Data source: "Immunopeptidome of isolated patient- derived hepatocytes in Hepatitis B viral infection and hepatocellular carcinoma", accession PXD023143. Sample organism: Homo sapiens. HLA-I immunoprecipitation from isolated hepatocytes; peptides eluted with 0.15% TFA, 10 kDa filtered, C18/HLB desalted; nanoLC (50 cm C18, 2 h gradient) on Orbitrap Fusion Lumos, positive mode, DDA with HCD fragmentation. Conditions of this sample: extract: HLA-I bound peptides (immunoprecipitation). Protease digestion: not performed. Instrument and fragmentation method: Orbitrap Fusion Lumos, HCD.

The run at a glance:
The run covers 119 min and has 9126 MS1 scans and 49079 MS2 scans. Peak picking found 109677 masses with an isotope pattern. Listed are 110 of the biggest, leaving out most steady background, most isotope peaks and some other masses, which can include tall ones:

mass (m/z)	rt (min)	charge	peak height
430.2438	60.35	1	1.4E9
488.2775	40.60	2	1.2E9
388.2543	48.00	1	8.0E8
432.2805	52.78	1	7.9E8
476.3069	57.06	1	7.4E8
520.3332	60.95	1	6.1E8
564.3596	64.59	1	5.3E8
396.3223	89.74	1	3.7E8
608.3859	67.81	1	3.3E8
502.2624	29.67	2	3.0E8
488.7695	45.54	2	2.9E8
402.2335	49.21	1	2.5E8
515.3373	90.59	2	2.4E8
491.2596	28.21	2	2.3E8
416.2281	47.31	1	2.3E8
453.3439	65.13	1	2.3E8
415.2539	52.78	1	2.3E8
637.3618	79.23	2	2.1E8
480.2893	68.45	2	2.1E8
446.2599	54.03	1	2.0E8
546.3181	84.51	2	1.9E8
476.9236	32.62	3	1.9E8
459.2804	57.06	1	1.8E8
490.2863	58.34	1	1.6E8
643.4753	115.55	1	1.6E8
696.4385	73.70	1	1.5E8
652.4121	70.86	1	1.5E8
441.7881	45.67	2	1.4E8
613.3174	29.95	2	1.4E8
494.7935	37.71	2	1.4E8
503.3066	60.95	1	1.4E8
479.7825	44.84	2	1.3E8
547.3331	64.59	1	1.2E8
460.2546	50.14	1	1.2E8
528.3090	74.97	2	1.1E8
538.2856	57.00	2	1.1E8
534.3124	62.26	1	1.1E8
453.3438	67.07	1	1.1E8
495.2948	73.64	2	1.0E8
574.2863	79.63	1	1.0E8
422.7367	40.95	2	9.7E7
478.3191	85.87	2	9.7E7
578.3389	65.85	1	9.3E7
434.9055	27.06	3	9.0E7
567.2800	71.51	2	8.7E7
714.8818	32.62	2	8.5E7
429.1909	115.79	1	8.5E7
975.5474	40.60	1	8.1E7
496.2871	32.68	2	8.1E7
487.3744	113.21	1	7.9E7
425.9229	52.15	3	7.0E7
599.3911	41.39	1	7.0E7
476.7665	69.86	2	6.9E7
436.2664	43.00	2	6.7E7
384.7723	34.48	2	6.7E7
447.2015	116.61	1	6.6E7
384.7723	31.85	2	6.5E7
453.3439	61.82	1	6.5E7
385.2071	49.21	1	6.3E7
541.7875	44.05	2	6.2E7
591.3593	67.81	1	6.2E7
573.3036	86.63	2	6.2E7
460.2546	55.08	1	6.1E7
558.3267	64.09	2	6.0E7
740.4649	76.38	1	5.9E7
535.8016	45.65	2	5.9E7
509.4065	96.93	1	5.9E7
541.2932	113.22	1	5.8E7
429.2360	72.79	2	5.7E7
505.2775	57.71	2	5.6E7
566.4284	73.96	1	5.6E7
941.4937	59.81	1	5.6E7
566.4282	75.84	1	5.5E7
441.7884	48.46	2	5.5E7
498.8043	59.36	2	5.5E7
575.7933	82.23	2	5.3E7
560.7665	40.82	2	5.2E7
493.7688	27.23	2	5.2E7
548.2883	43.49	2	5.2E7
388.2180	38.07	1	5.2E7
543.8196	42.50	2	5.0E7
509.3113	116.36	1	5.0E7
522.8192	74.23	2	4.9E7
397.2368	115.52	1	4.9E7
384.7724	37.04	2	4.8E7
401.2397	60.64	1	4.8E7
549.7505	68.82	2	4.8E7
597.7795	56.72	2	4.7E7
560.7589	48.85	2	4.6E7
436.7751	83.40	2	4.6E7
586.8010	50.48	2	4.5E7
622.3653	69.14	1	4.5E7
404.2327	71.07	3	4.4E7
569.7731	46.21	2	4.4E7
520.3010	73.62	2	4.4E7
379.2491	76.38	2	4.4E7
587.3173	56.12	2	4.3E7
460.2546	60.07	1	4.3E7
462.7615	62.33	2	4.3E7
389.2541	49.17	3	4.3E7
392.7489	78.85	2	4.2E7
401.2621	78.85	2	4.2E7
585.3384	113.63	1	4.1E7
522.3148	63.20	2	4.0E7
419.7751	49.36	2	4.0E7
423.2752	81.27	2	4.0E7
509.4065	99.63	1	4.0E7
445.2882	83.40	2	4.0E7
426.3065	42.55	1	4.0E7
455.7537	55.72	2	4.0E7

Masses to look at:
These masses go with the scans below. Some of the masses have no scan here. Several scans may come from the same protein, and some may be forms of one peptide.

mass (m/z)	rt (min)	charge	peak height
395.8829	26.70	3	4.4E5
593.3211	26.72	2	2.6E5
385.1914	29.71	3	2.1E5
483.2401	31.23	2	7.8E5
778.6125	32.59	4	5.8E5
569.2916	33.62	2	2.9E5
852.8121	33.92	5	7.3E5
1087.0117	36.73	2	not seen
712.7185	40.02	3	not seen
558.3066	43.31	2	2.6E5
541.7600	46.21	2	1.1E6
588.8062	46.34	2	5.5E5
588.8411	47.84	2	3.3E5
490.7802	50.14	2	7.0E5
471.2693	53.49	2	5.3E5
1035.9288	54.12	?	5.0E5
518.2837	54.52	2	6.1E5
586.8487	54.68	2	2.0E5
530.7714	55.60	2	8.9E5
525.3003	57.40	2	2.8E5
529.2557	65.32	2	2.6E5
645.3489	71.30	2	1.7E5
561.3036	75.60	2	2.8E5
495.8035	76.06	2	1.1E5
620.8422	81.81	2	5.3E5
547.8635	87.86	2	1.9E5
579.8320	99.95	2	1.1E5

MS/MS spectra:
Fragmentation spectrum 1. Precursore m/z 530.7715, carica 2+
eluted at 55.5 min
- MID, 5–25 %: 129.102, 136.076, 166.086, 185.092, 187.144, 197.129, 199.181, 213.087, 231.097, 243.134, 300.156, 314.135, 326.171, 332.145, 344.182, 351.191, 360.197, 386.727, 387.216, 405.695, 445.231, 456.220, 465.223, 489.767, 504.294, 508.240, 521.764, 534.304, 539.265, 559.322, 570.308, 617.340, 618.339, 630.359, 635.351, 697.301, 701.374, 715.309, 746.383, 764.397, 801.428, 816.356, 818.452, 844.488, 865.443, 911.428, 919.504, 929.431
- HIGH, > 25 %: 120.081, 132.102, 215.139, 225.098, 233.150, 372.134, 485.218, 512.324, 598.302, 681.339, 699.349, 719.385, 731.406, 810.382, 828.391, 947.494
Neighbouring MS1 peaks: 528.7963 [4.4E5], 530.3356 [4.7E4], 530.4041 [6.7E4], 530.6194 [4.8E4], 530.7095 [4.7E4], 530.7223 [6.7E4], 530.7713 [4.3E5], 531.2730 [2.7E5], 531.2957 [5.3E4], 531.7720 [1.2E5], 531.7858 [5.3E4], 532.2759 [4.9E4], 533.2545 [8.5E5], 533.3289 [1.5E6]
Suggested sequence: SHM[Oxidation]ILTETL, probability 99%
From: Nesprin-1 (SYNE1, Q8NF91)
Labelled peaks: 132.102 [y1]; 213.087 [int(TE-H2O)]; 215.139 [y2-H2O]; 225.098 [b2]; 231.097 [int(TE)]; 233.150 [y2]; 314.135 [int(TET-H2O)]; 332.145 [int(TET)]; 344.182 [y3-H2O]; 372.134 [b3]; 405.695 [b7-H2O++]; 445.231 [y4-H2O]; 456.220 [b8-H2O++]; 465.223 [b8++]; 485.218 [b4]; 521.764 [parent-H2O++]; 534.304 [b5-CH4SO]; 570.308 [a5]; 598.302 [b5]; 635.351 [b6-CH4SO]; 681.339 [b6-H2O]; 699.349 [b6]; 764.397 [b7-CH4SO]; 810.382 [b7-H2O]; 828.391 [b7]; 865.443 [b8-CH4SO]; 911.428 [b8-H2O]

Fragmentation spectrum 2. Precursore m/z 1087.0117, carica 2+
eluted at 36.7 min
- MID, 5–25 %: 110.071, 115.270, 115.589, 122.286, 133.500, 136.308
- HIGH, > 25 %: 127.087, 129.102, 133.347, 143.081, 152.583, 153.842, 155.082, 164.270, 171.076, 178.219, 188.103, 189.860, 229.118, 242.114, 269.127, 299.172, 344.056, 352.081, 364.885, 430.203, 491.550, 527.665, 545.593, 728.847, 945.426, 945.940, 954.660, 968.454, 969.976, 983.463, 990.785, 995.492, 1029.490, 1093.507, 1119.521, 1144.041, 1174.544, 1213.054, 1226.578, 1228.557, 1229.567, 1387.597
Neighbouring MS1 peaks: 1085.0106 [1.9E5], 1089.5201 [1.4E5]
Suggested sequence: not identified

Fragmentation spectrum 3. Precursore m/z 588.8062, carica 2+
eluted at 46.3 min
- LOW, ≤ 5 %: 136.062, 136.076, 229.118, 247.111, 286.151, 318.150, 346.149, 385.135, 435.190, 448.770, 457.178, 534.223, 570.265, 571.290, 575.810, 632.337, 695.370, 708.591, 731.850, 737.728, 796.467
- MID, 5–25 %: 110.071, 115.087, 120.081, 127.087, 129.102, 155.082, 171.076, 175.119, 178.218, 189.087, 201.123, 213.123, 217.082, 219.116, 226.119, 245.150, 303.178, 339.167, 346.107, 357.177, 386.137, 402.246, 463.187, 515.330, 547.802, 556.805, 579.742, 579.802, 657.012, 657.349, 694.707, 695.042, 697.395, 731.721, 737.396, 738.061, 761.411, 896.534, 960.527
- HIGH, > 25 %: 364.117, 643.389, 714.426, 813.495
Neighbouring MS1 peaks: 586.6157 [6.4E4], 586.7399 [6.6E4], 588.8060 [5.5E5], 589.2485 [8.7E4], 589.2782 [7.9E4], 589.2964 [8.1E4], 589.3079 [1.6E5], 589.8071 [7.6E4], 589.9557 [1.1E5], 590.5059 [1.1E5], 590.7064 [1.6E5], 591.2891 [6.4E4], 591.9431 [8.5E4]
Suggested sequence: DTM[Oxidation]VAQLVQR, probability 99%
From: Serine/threonine-protein kinase 24 (STK24, Q9Y6E0)
Labelled peaks: 175.119 [y1]; 189.087 [a2]; 217.082 [b2]; 219.116 [int(M[Oxidation]V-CO)]; 247.111 [int(M[Oxidation]V)]; 286.151 [y2-NH3]; 303.178 [y2]; 318.150 [int(M[Oxidation]VA)]; 346.107 [b3-H2O]; 364.117 [b3]; 402.246 [y3]; 435.190 [a4]; 463.187 [b4]; 515.330 [y4]; 534.223 [b5]; 556.805 [parent-CH4SO++]; 579.802 [parent-H2O++]; 643.389 [y5]; 697.395 [y6-NH3]; 714.426 [y6]; 796.467 [y7-NH3]; 813.495 [y7]; 896.534 [y8-CH4SO]; 960.527 [y8]

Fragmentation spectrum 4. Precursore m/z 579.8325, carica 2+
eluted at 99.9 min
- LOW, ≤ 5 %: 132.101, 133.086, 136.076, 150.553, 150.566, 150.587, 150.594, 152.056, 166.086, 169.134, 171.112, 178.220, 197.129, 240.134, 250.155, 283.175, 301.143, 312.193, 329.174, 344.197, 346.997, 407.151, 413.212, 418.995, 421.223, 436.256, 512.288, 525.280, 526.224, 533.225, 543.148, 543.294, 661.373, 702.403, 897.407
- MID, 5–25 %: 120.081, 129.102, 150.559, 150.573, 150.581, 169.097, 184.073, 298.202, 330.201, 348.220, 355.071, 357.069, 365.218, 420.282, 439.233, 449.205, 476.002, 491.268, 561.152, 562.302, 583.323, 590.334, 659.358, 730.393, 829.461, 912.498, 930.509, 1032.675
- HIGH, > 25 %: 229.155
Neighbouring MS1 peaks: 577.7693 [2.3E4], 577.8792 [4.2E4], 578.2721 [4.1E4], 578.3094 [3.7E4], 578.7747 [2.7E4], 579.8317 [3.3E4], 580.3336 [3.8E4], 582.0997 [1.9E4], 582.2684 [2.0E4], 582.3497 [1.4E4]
Suggested sequence: APAPVFFVTPL, probability 99%
From: ATP-binding cassette sub-family C member 3 (ABCC3, O15438)
Labelled peaks: 120.081 [immonium F]; 132.101 [y1]; 169.097 [b2]; 169.134 [int(PV-CO)]; 197.129 [int(PV)]; 229.155 [y2]; 240.134 [b3]; 312.193 [y3-H2O]; 330.201 [y3]; 344.197 [int(PVF)]; 365.218 [int(PAPV)]; 436.256 [b5]; 491.268 [int(PVFF)]; 512.288 [int(PAPVF)]; 583.323 [b6]; 590.334 [int(PVFFV)]; 659.358 [int(PAPVFF)]; 730.393 [b7]; 829.461 [b8]; 912.498 [b9-H2O]; 930.509 [b9]

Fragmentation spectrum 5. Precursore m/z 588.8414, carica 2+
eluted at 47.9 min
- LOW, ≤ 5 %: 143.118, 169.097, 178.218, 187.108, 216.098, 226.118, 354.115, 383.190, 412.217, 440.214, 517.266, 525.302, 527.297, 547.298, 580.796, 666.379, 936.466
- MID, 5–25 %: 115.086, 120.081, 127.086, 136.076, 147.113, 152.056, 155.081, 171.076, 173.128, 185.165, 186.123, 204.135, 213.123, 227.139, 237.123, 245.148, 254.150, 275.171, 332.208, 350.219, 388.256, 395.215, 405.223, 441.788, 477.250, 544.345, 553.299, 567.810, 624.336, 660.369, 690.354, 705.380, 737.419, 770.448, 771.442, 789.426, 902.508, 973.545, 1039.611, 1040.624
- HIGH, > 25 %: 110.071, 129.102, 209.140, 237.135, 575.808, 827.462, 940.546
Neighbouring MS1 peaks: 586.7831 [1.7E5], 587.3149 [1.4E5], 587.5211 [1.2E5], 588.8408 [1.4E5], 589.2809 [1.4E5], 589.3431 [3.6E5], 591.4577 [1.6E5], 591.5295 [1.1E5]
Suggested sequence: HVIGPEGVLAGK, probability 99%
From: ATP-binding cassette sub-family C member 3 (ABCC3, O15438)
Labelled peaks: 110.071 [immonium H]; 127.086 [int(GP-CO)]; 129.102 [y1-H2O]; 147.113 [y1]; 155.081 [int(GP)]; 186.123 [y2-H2O]; 187.108 [y2-NH3]; 204.135 [y2]; 209.140 [a2]; 237.135 [b2]; 275.171 [y3]; 332.208 [b3-H2O]; 350.219 [b3]; 383.190 [int(PEGV)]; 388.256 [y4]; 395.215 [b8++]; 544.345 [y6]; 690.354 [b7]; 770.448 [y8]; 789.426 [b8]; 827.462 [y9]; 902.508 [b9]; 940.546 [y10]; 973.545 [b10]; 1039.611 [y11]

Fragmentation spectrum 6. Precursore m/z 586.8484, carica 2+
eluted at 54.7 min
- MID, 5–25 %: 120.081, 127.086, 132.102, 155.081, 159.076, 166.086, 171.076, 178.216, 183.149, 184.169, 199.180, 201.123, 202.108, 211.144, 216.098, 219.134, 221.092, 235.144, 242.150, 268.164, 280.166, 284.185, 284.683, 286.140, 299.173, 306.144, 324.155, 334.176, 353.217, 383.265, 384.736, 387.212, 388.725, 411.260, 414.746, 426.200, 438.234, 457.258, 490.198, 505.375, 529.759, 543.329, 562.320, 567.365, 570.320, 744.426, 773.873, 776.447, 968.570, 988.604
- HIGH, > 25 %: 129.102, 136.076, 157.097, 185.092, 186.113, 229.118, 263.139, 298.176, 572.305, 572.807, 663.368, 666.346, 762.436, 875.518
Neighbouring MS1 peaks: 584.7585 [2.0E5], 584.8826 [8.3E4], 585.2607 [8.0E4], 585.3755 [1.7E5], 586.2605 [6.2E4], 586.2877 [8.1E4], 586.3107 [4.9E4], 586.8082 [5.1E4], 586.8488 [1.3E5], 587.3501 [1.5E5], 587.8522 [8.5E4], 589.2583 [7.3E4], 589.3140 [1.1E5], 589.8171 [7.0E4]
Suggested sequence: SPLLVTKSQSL, probability 99%
From: Run domain Beclin-1-interacting and cysteine-rich domain-containing protein (RUBCN, Q92622)
Labelled peaks: 132.102 [y1]; 157.097 [a2]; 185.092 [b2]; 201.123 [y2-H2O]; 219.134 [y2]; 280.166 [b3-H2O]; 298.176 [b3]; 383.265 [a4]; 411.260 [b4]; 543.329 [y10++]; 562.320 [y5]; 663.368 [y6]; 744.426 [y7-H2O]; 762.436 [y7]; 875.518 [y8]; 988.604 [y9]

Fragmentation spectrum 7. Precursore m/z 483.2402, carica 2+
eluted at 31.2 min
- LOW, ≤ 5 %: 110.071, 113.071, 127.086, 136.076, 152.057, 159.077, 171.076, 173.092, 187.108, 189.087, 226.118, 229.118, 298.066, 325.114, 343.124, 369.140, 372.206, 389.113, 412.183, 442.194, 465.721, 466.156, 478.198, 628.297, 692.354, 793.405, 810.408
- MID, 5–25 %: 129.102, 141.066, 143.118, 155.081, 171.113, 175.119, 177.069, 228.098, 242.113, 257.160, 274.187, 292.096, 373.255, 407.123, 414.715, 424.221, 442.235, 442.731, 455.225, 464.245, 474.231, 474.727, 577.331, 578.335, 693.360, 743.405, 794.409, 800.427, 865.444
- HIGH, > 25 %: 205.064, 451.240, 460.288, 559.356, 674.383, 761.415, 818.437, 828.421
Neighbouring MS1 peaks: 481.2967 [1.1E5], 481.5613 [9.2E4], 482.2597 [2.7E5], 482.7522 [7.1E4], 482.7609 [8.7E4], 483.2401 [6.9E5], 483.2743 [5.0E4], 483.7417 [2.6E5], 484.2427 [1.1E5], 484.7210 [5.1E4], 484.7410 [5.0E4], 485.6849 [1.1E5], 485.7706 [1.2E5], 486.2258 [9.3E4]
Suggested sequence: M[Oxidation]GSDVSVVR, probability 99%
From: Saccharopine dehydrogenase-like oxidoreductase (SCCPDH, Q8NBX0)
Labelled peaks: 141.066 [b2-CH4SO]; 175.119 [y1]; 177.069 [a2]; 187.108 [int(VS)]; 205.064 [b2]; 228.098 [b3-CH4SO]; 257.160 [y2-NH3]; 274.187 [y2]; 292.096 [b3]; 343.124 [b4-CH4SO]; 372.206 [y7-H2O++]; 373.255 [y3]; 389.113 [b4-H2O]; 407.123 [b4]; 442.194 [b5-CH4SO]; 451.240 [parent-CH4SO++]; 460.288 [y4]; 474.231 [parent-H2O++]; 474.727 [parent-NH3++]; 559.356 [y5]; 628.297 [b7-CH4SO]; 674.383 [y6]; 743.405 [y7-H2O]; 761.415 [y7]; 800.427 [y8-H2O]; 818.437 [y8]

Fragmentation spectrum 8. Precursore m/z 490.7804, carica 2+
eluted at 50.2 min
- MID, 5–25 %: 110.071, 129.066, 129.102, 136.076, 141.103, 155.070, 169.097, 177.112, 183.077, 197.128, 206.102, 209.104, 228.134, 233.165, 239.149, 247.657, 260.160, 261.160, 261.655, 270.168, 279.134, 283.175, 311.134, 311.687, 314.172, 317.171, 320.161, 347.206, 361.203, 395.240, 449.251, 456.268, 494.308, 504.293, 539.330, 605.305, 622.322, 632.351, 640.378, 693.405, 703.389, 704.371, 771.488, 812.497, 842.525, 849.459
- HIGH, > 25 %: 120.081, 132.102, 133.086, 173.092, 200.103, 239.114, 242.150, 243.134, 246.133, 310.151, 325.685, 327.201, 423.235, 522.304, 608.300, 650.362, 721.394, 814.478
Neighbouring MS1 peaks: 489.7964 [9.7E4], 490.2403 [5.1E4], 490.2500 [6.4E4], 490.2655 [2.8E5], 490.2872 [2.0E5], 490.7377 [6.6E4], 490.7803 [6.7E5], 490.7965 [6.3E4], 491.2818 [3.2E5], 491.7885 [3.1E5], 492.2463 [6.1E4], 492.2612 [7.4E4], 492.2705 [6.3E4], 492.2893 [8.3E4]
Suggested sequence: THALVQAQL, probability 99%
From: Peroxisomal acyl-coenzyme A oxidase 2 (ACOX2, Q99424)
Labelled peaks: 110.071 [immonium H]; 132.102 [y1]; 200.103 [int(QA)]; 209.104 [int(HA)]; 228.134 [int(VQ)]; 239.114 [b2]; 242.150 [y2-H2O]; 243.134 [y2-NH3]; 260.160 [y2]; 261.655 [b5++]; 310.151 [b3]; 314.172 [y3-NH3]; 317.171 [b6-NH3++]; 325.685 [b6++]; 361.203 [b7++]; 395.240 [a4]; 423.235 [b4]; 494.308 [a5]; 504.293 [b5-H2O]; 522.304 [b5]; 632.351 [b6-H2O]; 650.362 [b6]; 693.405 [a7]; 703.389 [b7-H2O]; 704.371 [b7-NH3]; 721.394 [b7]; 849.459 [b8]

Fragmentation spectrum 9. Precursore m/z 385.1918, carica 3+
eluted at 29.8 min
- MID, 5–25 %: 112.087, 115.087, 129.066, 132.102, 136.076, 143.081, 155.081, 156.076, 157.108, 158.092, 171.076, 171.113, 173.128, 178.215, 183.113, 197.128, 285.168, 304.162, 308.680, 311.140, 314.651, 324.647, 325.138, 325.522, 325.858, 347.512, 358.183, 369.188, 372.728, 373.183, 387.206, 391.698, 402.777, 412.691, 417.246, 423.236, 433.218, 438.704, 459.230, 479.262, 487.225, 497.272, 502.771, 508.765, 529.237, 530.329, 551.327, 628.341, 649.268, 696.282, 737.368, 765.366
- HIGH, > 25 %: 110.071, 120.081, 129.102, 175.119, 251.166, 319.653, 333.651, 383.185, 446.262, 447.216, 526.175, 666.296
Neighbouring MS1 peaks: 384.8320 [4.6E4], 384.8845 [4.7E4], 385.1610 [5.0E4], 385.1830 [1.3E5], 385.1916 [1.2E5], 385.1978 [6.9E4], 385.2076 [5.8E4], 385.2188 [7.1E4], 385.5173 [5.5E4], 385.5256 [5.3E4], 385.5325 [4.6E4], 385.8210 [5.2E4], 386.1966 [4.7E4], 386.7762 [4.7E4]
Suggested sequence: QRDEHVQEL, probability 99%
From: Rab11 family-interacting protein 5 (RAB11FIP5, Q9BXF6)
Labelled peaks: 110.071 [immonium H]; 112.087 [immonium R-NH3]; 132.102 [y1]; 285.168 [b2]; 304.162 [y5-H2O++]; 324.647 [b5-H2O++]; 325.138 [b5-NH3++]; 333.651 [b5++]; 383.185 [b6++]; 438.704 [b7-NH3++]; 447.216 [b7++]; 529.237 [b4]; 649.268 [b5-NH3]; 666.296 [b5]; 737.368 [a6]; 765.366 [b6]

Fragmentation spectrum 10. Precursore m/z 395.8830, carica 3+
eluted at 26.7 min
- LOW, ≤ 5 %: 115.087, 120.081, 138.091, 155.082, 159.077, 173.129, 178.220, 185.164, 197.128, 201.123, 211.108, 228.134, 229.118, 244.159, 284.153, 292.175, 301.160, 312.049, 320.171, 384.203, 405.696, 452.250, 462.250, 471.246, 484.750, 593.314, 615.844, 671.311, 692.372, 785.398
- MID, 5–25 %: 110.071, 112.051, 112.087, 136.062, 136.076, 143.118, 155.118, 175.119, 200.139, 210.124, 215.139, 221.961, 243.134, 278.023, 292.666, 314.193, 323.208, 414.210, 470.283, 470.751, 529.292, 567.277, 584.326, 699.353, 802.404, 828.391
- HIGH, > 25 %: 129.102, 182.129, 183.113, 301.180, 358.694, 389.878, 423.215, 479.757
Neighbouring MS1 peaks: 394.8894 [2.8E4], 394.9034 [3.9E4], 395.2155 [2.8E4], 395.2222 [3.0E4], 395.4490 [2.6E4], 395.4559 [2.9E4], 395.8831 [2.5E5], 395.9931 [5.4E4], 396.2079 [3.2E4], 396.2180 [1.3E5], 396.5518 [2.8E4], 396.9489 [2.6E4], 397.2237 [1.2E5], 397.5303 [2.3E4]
Suggested sequence: QVIEDNGVRR, probability 99%
From: Fibronectin type-III domain-containing protein 3A (FNDC3A, Q9Y2H6)
Labelled peaks: 112.087 [immonium R-NH3]; 175.119 [y1]; 200.139 [a2]; 210.124 [b2-H2O]; 211.108 [b2-NH3]; 215.139 [int(IE-CO)]; 228.134 [b2]; 243.134 [int(IE)]; 244.159 [y4++]; 292.666 [y5-NH3++]; 301.180 [y5++]; 314.193 [y2-NH3]; 320.171 [y8+++]; 323.208 [b3-H2O]; 358.694 [y6++]; 389.878 [parent-H2O+++]; 414.210 [y7-H2O++]; 423.215 [y7++]; 452.250 [b4-H2O]; 470.283 [y4-NH3]; 470.751 [y8-H2O++]; 471.246 [y8-NH3++]; 479.757 [y8++]; 529.292 [y9++]; 567.277 [b5-H2O]; 584.326 [y5-NH3]; 699.353 [y6-NH3]; 828.391 [y7-NH3]

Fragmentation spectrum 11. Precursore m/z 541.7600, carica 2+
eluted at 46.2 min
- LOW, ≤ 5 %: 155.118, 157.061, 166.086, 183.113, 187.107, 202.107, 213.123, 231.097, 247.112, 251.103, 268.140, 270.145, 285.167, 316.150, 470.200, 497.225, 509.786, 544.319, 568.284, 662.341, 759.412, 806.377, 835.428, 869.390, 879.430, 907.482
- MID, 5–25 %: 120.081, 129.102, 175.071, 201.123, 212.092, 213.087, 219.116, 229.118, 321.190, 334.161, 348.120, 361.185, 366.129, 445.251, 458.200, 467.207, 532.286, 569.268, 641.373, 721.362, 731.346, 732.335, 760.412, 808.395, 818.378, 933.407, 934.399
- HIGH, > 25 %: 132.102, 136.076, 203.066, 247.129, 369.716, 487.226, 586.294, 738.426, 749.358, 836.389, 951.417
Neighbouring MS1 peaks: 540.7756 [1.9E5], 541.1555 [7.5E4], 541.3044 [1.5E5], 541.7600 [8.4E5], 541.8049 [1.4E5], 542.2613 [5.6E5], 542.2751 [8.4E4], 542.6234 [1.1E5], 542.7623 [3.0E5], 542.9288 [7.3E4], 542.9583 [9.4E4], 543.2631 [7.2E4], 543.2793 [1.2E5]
Suggested sequence: QRSDVYSDL, probability 99%
From: TYRO protein tyrosine kinase-binding protein (TYROBP, O43914)
Labelled peaks: 132.102 [y1]; 136.076 [immonium Y]; 175.071 [int(SD-CO)]; 203.066 [int(SD)]; 229.118 [y2-H2O]; 247.129 [y2]; 251.103 [int(YS)]; 268.140 [b2-NH3]; 285.167 [b2]; 316.150 [y3-H2O]; 334.161 [y3]; 348.120 [int(YSD-H2O)]; 366.129 [int(YSD)]; 467.207 [b8-H2O++]; 470.200 [b4-NH3]; 487.226 [b4]; 497.225 [y4]; 568.284 [b5-H2O]; 569.268 [b5-NH3]; 586.294 [b5]; 721.362 [a6]; 731.346 [b6-H2O]; 732.335 [b6-NH3]; 749.358 [b6]; 808.395 [a7]; 818.378 [b7-H2O]; 836.389 [b7]; 933.407 [b8-H2O]; 934.399 [b8-NH3]; 951.417 [b8]

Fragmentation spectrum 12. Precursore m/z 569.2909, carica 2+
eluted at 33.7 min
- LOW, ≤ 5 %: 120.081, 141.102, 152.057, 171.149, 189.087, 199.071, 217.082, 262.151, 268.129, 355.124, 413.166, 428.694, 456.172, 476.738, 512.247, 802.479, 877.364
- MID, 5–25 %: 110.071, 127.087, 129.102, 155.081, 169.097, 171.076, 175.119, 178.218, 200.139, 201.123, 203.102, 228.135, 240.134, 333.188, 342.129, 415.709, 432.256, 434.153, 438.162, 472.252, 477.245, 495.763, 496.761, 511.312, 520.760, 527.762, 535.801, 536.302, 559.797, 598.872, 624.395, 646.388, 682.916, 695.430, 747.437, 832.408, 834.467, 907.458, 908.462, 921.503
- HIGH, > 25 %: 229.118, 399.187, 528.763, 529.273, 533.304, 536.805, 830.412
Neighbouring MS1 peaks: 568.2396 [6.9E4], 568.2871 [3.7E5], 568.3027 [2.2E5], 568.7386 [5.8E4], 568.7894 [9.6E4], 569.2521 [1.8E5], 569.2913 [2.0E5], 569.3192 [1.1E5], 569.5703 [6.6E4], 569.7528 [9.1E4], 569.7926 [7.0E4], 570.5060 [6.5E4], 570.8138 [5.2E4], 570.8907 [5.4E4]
Suggested sequence: ESSSTLTVASR, probability 99%
From: A-kinase anchor protein 10, mitochondrial (AKAP10, O43572)
Labelled peaks: 175.119 [y1]; 189.087 [a2]; 199.071 [b2-H2O]; 217.082 [b2]; 262.151 [y2]; 333.188 [y3]; 432.256 [y4]; 495.763 [y10-H2O++]; 533.304 [y5]; 646.388 [y6]; 747.437 [y7]; 834.467 [y8]; 921.503 [y9]

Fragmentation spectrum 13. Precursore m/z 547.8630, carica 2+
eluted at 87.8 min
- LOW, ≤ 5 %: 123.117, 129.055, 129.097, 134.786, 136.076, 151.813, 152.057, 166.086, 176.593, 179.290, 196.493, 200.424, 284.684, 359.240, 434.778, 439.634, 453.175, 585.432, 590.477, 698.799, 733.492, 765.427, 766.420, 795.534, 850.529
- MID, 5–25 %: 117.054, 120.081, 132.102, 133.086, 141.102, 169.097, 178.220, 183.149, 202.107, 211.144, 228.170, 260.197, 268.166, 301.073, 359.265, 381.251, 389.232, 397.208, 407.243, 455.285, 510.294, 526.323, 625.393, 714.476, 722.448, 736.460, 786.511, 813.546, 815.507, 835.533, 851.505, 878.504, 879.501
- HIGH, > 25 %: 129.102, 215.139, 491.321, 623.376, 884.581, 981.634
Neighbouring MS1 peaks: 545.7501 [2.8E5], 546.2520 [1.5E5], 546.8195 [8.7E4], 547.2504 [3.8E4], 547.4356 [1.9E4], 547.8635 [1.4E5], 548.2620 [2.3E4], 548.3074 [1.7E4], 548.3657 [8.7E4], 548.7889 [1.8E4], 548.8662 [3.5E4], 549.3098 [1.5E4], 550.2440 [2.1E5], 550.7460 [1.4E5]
Suggested sequence: IPAVELIVKL, probability 99%
From: ATP-dependent RNA helicase DDX18 (DDX18, Q9NVP1)
Labelled peaks: 132.102 [y1]; 141.102 [int(PA-CO)]; 169.097 [int(PA)]; 183.149 [a2]; 211.144 [b2]; 228.170 [int(VK)]; 260.197 [y2]; 268.166 [int(PAV)]; 359.265 [y3]; 381.251 [b4]; 397.208 [int(PAVE)]; 455.285 [int(VELI)]; 491.321 [y9++]; 510.294 [b5]; 585.432 [y5]; 623.376 [b6]; 714.476 [y6]; 736.460 [b7]; 795.534 [y7-H2O]; 813.546 [y7]; 835.533 [b8]; 884.581 [y8]; 981.634 [y9]

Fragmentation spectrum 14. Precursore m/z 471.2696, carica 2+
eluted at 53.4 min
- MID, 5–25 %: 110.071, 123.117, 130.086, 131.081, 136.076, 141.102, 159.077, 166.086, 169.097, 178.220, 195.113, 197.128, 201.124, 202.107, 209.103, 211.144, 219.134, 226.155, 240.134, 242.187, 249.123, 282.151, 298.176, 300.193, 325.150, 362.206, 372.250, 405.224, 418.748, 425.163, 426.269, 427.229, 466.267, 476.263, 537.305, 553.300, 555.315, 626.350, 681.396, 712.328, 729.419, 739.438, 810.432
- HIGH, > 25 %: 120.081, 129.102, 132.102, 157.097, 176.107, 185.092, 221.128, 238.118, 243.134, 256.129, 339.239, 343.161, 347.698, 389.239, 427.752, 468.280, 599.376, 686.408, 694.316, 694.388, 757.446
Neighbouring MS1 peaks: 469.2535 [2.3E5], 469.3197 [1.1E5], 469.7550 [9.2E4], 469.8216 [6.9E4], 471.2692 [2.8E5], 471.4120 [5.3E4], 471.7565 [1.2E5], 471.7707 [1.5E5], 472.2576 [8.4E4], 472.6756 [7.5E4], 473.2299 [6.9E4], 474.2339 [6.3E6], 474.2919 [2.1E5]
Suggested sequence: SPASPLKEL, probability 99%
From: A-kinase anchor protein 10, mitochondrial (AKAP10, O43572)
Labelled peaks: 131.081 [int(AS-CO)]; 132.102 [y1]; 141.102 [int(PA-CO)]; 157.097 [a2]; 159.077 [int(AS)]; 169.097 [int(PA)]; 185.092 [b2]; 211.144 [int(PL)]; 238.118 [b3-H2O]; 242.187 [int(LK)]; 243.134 [y2-H2O]; 256.129 [b3]; 298.176 [int(SPL)]; 300.193 [y5++]; 325.150 [b4-H2O]; 339.239 [int(PLK)]; 343.161 [b4]; 389.239 [y3]; 418.748 [y8-H2O++]; 426.269 [int(SPLK)]; 427.752 [y8++]; 466.267 [int(PASPL)]; 468.280 [int(PLKE)]; 553.300 [b6]; 599.376 [y5]; 681.396 [b7]; 686.408 [y6]; 739.438 [y7-H2O]; 757.446 [y7]; 810.432 [b8]

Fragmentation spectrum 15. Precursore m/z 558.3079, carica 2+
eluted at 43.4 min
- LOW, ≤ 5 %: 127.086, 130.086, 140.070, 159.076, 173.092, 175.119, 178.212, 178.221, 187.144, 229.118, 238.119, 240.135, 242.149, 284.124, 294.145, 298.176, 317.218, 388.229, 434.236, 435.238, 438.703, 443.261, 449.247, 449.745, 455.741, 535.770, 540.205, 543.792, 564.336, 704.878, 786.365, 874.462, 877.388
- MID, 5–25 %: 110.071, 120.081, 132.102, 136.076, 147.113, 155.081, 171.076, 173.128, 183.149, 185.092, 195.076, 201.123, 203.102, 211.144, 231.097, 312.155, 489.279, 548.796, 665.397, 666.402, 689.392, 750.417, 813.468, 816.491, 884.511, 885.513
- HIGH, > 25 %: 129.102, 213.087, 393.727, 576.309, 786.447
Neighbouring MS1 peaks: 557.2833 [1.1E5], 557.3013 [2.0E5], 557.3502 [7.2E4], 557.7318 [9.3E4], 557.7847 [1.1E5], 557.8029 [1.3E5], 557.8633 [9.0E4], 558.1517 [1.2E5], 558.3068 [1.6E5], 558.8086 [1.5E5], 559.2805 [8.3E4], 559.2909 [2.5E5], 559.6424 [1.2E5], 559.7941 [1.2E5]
Suggested sequence: ETVPLSTVNR, probability 99%
From: 3-ketoacyl-CoA thiolase, peroxisomal (ACAA1, P09110)
Labelled peaks: 173.128 [int(TV-CO)]; 175.119 [y1]; 183.149 [int(PL-CO)]; 201.123 [int(TV)]; 203.102 [a2]; 211.144 [int(PL)]; 213.087 [b2-H2O]; 231.097 [b2]; 298.176 [int(TVP)]; 312.155 [b3-H2O]; 388.229 [y3]; 393.727 [y7++]; 443.261 [y8++]; 489.279 [y4]; 576.309 [y5]; 689.392 [y6]; 786.447 [y7]; 885.513 [y8]

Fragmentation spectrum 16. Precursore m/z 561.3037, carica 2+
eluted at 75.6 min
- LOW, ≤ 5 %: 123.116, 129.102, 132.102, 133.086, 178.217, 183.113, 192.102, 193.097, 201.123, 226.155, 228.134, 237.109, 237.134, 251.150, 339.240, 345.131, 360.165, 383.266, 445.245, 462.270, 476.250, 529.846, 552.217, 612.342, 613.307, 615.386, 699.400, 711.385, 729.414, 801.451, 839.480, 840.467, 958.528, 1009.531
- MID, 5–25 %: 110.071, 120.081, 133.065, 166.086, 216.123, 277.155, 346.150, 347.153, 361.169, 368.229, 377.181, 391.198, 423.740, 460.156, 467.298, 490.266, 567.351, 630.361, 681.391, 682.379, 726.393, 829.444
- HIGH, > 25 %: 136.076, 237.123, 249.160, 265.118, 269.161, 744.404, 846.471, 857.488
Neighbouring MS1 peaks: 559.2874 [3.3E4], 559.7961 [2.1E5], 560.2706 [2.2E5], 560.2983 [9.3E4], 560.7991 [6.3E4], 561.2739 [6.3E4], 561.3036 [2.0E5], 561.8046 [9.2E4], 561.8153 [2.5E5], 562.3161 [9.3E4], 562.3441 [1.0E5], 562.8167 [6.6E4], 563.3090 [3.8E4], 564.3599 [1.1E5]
Suggested sequence: TYLNYVVHL, probability 99%
From: Zinc finger protein 292 (ZNF292, O60281)
Labelled peaks: 110.071 [immonium H]; 132.102 [y1]; 136.076 [immonium Y]; 228.134 [int(LN)]; 237.123 [a2]; 237.134 [int(VH)]; 249.160 [int(YL-CO)]; 251.150 [y2-H2O]; 265.118 [b2]; 269.161 [y2]; 277.155 [int(YL)]; 368.229 [y3]; 377.181 [int(NYV)]; 391.198 [int(YLN)]; 467.298 [y4]; 476.250 [int(NYVV)]; 490.266 [int(LNYV)]; 630.361 [y5]; 744.404 [y6]; 840.467 [y7-NH3]; 857.488 [y7]

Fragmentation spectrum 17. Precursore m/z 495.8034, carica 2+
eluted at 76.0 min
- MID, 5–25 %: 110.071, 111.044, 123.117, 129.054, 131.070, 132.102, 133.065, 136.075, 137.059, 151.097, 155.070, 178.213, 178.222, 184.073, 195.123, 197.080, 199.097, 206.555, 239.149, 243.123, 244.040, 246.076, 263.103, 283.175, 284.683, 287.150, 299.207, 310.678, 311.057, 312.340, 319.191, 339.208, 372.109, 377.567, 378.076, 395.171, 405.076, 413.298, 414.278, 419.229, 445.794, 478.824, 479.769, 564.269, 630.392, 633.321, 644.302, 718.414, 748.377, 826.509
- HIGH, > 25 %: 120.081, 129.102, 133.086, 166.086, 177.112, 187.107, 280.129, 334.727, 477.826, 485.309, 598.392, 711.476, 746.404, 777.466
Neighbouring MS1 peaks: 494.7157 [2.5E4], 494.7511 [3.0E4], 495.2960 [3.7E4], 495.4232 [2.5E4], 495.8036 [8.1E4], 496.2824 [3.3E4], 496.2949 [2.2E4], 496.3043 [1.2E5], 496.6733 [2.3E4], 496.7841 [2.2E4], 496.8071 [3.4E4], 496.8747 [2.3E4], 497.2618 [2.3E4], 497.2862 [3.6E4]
Suggested sequence: KAVSVLLNF, probability 99%
From: Golgin subfamily A member 1 (GOLGA1, Q92805)
Labelled peaks: 120.081 [immonium F]; 166.086 [y1]; 263.103 [y2-NH3]; 280.129 [y2]; 299.207 [b3]; 485.309 [b5]; 598.392 [b6]; 711.476 [b7]

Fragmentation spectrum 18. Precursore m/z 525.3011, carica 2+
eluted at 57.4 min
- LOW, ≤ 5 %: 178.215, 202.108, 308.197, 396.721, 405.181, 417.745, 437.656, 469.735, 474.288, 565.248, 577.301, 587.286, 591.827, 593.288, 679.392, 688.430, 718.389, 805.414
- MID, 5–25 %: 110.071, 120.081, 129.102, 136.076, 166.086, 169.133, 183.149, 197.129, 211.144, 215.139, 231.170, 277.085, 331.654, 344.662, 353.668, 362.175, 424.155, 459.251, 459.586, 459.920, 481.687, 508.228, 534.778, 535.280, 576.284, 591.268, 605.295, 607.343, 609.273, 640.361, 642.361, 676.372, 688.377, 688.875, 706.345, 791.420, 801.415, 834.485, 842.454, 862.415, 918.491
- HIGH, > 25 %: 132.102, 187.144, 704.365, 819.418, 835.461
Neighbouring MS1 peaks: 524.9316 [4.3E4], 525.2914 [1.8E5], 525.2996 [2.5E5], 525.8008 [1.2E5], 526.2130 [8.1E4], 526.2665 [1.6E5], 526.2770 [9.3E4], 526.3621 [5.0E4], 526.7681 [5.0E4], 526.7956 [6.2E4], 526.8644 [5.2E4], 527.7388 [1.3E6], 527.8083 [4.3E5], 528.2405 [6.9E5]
Suggested sequence: TIM[Oxidation]EKSLVL, probability 98%
From: Dermatan-sulfate epimerase (DSE, Q9UL01)
Labelled peaks: 132.102 [y1]; 187.144 [a2]; 197.129 [b2-H2O]; 215.139 [b2]; 231.170 [y2]; 277.085 [int(M[Oxidation]E)]; 362.175 [b3]; 405.181 [int(M[Oxidation]EK)]; 688.430 [y6]; 706.345 [b6]; 801.415 [b7-H2O]; 835.461 [y7]; 918.491 [b8]

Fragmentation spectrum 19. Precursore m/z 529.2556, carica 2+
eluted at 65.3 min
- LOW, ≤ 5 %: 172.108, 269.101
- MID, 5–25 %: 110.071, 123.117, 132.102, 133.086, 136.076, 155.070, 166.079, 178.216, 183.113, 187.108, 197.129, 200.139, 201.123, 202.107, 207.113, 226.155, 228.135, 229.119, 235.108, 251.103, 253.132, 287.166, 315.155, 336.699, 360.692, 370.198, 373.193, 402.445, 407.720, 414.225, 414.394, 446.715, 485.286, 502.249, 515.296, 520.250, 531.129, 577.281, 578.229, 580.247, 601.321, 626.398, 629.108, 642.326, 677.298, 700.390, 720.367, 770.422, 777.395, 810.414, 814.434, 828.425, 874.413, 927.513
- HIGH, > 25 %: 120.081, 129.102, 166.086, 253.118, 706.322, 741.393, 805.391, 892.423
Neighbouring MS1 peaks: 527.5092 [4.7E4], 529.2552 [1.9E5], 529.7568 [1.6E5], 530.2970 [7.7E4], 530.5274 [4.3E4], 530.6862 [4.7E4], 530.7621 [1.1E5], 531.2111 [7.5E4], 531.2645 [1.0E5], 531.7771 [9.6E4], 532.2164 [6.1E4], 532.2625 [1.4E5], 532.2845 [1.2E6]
Suggested sequence: KPM[Oxidation]GFEVSF, probability 99%
From: Zinc finger protein 292 (ZNF292, O60281)
Labelled peaks: 120.081 [immonium F]; 166.086 [y1]; 187.108 [int(VS)]; 201.123 [int(EV-CO)]; 226.155 [b2]; 229.119 [int(EV)]; 235.108 [y2-H2O]; 253.118 [y2]; 373.193 [b3]; 446.715 [b8++]; 520.250 [parent-H2O++]; 577.281 [b5]; 578.229 [int(PM[Oxidation]GFE)]; 642.326 [b6-CH4SO]; 677.298 [int(PM[Oxidation]GFEV)]; 706.322 [b6]; 741.393 [b7-CH4SO]; 777.395 [a7]; 805.391 [b7]; 828.425 [b8-CH4SO]; 874.413 [b8-H2O]; 892.423 [b8]

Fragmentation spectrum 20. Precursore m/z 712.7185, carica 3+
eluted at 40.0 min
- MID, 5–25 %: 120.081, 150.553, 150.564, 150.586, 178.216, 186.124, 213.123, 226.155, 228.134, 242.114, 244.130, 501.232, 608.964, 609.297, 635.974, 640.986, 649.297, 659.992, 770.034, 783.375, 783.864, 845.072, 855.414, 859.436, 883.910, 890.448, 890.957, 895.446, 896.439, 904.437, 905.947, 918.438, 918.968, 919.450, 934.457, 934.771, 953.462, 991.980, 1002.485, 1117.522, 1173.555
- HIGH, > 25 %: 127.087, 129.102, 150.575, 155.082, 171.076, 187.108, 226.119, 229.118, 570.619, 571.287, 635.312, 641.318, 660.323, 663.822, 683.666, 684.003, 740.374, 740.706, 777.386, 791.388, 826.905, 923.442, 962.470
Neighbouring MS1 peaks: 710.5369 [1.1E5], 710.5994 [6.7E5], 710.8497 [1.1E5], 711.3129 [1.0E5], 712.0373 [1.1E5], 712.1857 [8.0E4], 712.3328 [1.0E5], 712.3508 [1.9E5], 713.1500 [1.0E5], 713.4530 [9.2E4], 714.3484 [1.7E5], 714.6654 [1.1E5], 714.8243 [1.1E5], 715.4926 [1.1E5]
Suggested sequence: unidentified

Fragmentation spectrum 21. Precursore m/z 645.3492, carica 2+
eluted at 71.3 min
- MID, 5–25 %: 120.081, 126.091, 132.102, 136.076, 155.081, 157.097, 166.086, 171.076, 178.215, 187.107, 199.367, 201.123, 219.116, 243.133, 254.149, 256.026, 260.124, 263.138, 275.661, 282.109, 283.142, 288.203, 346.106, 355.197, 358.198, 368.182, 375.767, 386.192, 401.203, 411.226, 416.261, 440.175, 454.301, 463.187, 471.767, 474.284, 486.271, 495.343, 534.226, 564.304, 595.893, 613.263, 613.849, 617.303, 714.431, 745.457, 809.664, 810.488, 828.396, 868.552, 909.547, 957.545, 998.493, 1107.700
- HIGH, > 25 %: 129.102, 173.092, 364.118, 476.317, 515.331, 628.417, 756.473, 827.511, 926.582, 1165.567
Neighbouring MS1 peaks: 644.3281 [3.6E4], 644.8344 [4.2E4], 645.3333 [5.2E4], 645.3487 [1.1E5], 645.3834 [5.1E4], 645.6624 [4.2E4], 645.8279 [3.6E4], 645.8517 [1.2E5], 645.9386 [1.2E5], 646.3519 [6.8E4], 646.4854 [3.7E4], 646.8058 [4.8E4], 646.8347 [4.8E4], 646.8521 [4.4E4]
Relative to scan 3, the neutral mass is about 113.09 Da heavier. The peaks in common include that scan's b3, b4 and b5. Shifted by that mass: that scan's y1 to 288.203 (y2 here), y2 to 416.261 (y3 here), y3 to 515.331 (y4 here), y4 to 628.417 (y5 here), y5 to 756.473 (y6 here).
Suggested sequence: DTM[Oxidation]VAQLVQRL, probability 99%
From: Serine/threonine-protein kinase 24 (STK24, Q9Y6E0)
Labelled peaks: 132.102 [y1]; 288.203 [y2]; 346.106 [b3-H2O]; 364.118 [b3]; 416.261 [y3]; 463.187 [b4]; 515.331 [y4]; 534.226 [b5]; 628.417 [y5]; 756.473 [y6]; 810.488 [y7-NH3]; 827.511 [y7]; 909.547 [y8-NH3]; 926.582 [y8]

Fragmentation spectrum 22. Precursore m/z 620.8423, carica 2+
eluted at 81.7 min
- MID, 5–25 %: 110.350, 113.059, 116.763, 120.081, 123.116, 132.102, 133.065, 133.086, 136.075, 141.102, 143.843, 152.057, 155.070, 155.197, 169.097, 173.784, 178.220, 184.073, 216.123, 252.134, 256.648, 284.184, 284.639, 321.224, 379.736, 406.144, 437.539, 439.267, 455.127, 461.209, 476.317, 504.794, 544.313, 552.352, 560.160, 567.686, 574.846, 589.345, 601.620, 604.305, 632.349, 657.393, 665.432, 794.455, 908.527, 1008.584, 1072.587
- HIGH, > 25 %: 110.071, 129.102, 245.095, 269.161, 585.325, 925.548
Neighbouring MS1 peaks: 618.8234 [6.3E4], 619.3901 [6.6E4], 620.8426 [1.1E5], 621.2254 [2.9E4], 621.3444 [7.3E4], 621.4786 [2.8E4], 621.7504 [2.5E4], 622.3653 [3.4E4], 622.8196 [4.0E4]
Suggested sequence: APM[Oxidation]PYLIGIHL, probability 99%
From: DENN domain-containing protein 1A (DENND1A, Q8TEH3)
Labelled peaks: 110.071 [immonium H]; 132.102 [y1]; 136.075 [immonium Y]; 141.102 [a2]; 169.097 [b2]; 245.095 [int(PM[Oxidation])]; 252.134 [b3-CH4SO]; 269.161 [y2]; 439.267 [y4]; 544.313 [int(PYLIG)]; 552.352 [y5]; 585.325 [y10++]; 657.393 [int(PYLIGI)]; 665.432 [y6]; 908.527 [b9-CH4SO]; 925.548 [y8]; 1008.584 [y9-CH4SO]; 1072.587 [y9]

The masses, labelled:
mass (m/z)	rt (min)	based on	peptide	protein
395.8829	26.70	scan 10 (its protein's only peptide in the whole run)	QVIEDNGVRR	FNDC3A (rests on one peptide)
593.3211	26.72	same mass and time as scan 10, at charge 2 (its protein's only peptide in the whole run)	QVIEDNGVRR	FNDC3A (rests on one peptide)
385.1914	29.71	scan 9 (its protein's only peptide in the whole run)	QRDEHVQEL	RAB11FIP5 (rests on one peptide)
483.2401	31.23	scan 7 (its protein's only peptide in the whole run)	M[Oxidation]GSDVSVVR	SCCPDH (rests on one peptide)
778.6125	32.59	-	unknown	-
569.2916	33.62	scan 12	ESSSTLTVASR	AKAP10
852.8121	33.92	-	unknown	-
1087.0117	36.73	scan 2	unknown	-
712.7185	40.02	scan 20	unknown	-
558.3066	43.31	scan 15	ETVPLSTVNR	ACAA1
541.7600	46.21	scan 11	QRSDVYSDL	TYROBP
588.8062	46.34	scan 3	DTM[Oxidation]VAQLVQR	STK24
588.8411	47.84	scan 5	HVIGPEGVLAGK	ABCC3
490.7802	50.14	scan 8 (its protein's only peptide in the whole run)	THALVQAQL	ACOX2 (rests on one peptide)
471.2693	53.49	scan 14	SPASPLKEL	AKAP10
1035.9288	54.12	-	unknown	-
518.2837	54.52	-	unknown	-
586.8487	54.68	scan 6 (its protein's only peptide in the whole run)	SPLLVTKSQSL	RUBCN (rests on one peptide)
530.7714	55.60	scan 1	SHM[Oxidation]ILTETL	SYNE1
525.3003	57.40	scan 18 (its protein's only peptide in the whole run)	TIM[Oxidation]EKSLVL	DSE (rests on one peptide)
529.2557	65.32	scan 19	KPM[Oxidation]GFEVSF	ZNF292
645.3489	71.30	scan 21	DTM[Oxidation]VAQLVQRL	STK24
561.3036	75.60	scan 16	TYLNYVVHL	ZNF292
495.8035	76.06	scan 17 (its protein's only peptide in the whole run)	KAVSVLLNF	GOLGA1 (rests on one peptide)
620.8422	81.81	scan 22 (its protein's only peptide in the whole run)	APM[Oxidation]PYLIGIHL	DENND1A (rests on one peptide)
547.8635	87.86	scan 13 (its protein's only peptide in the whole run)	IPAVELIVKL	DDX18 (rests on one peptide)
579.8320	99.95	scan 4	APAPVFFVTPL	ABCC3

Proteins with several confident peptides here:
- Scans 3 and 21: 2 peptides of Serine/threonine-protein kinase 24 (STK24, Q9Y6E0). These scans cover residues 420-430 of its 443 residues.
- Scans 4 and 5: 2 peptides of ATP-binding cassette sub-family C member 3 (ABCC3, O15438). These scans cover residues 100-110 and 792-803 of its 1527 residues.
- Scans 12 and 14: 2 peptides of A-kinase anchor protein 10, mitochondrial (AKAP10, O43572). These scans cover residues 266-276 and 278-286 of its 662 residues.
- Scans 16 and 19: 2 peptides of Zinc finger protein 292 (ZNF292, O60281). These scans cover residues 2229-2237 and 2587-2595 of its 2723 residues.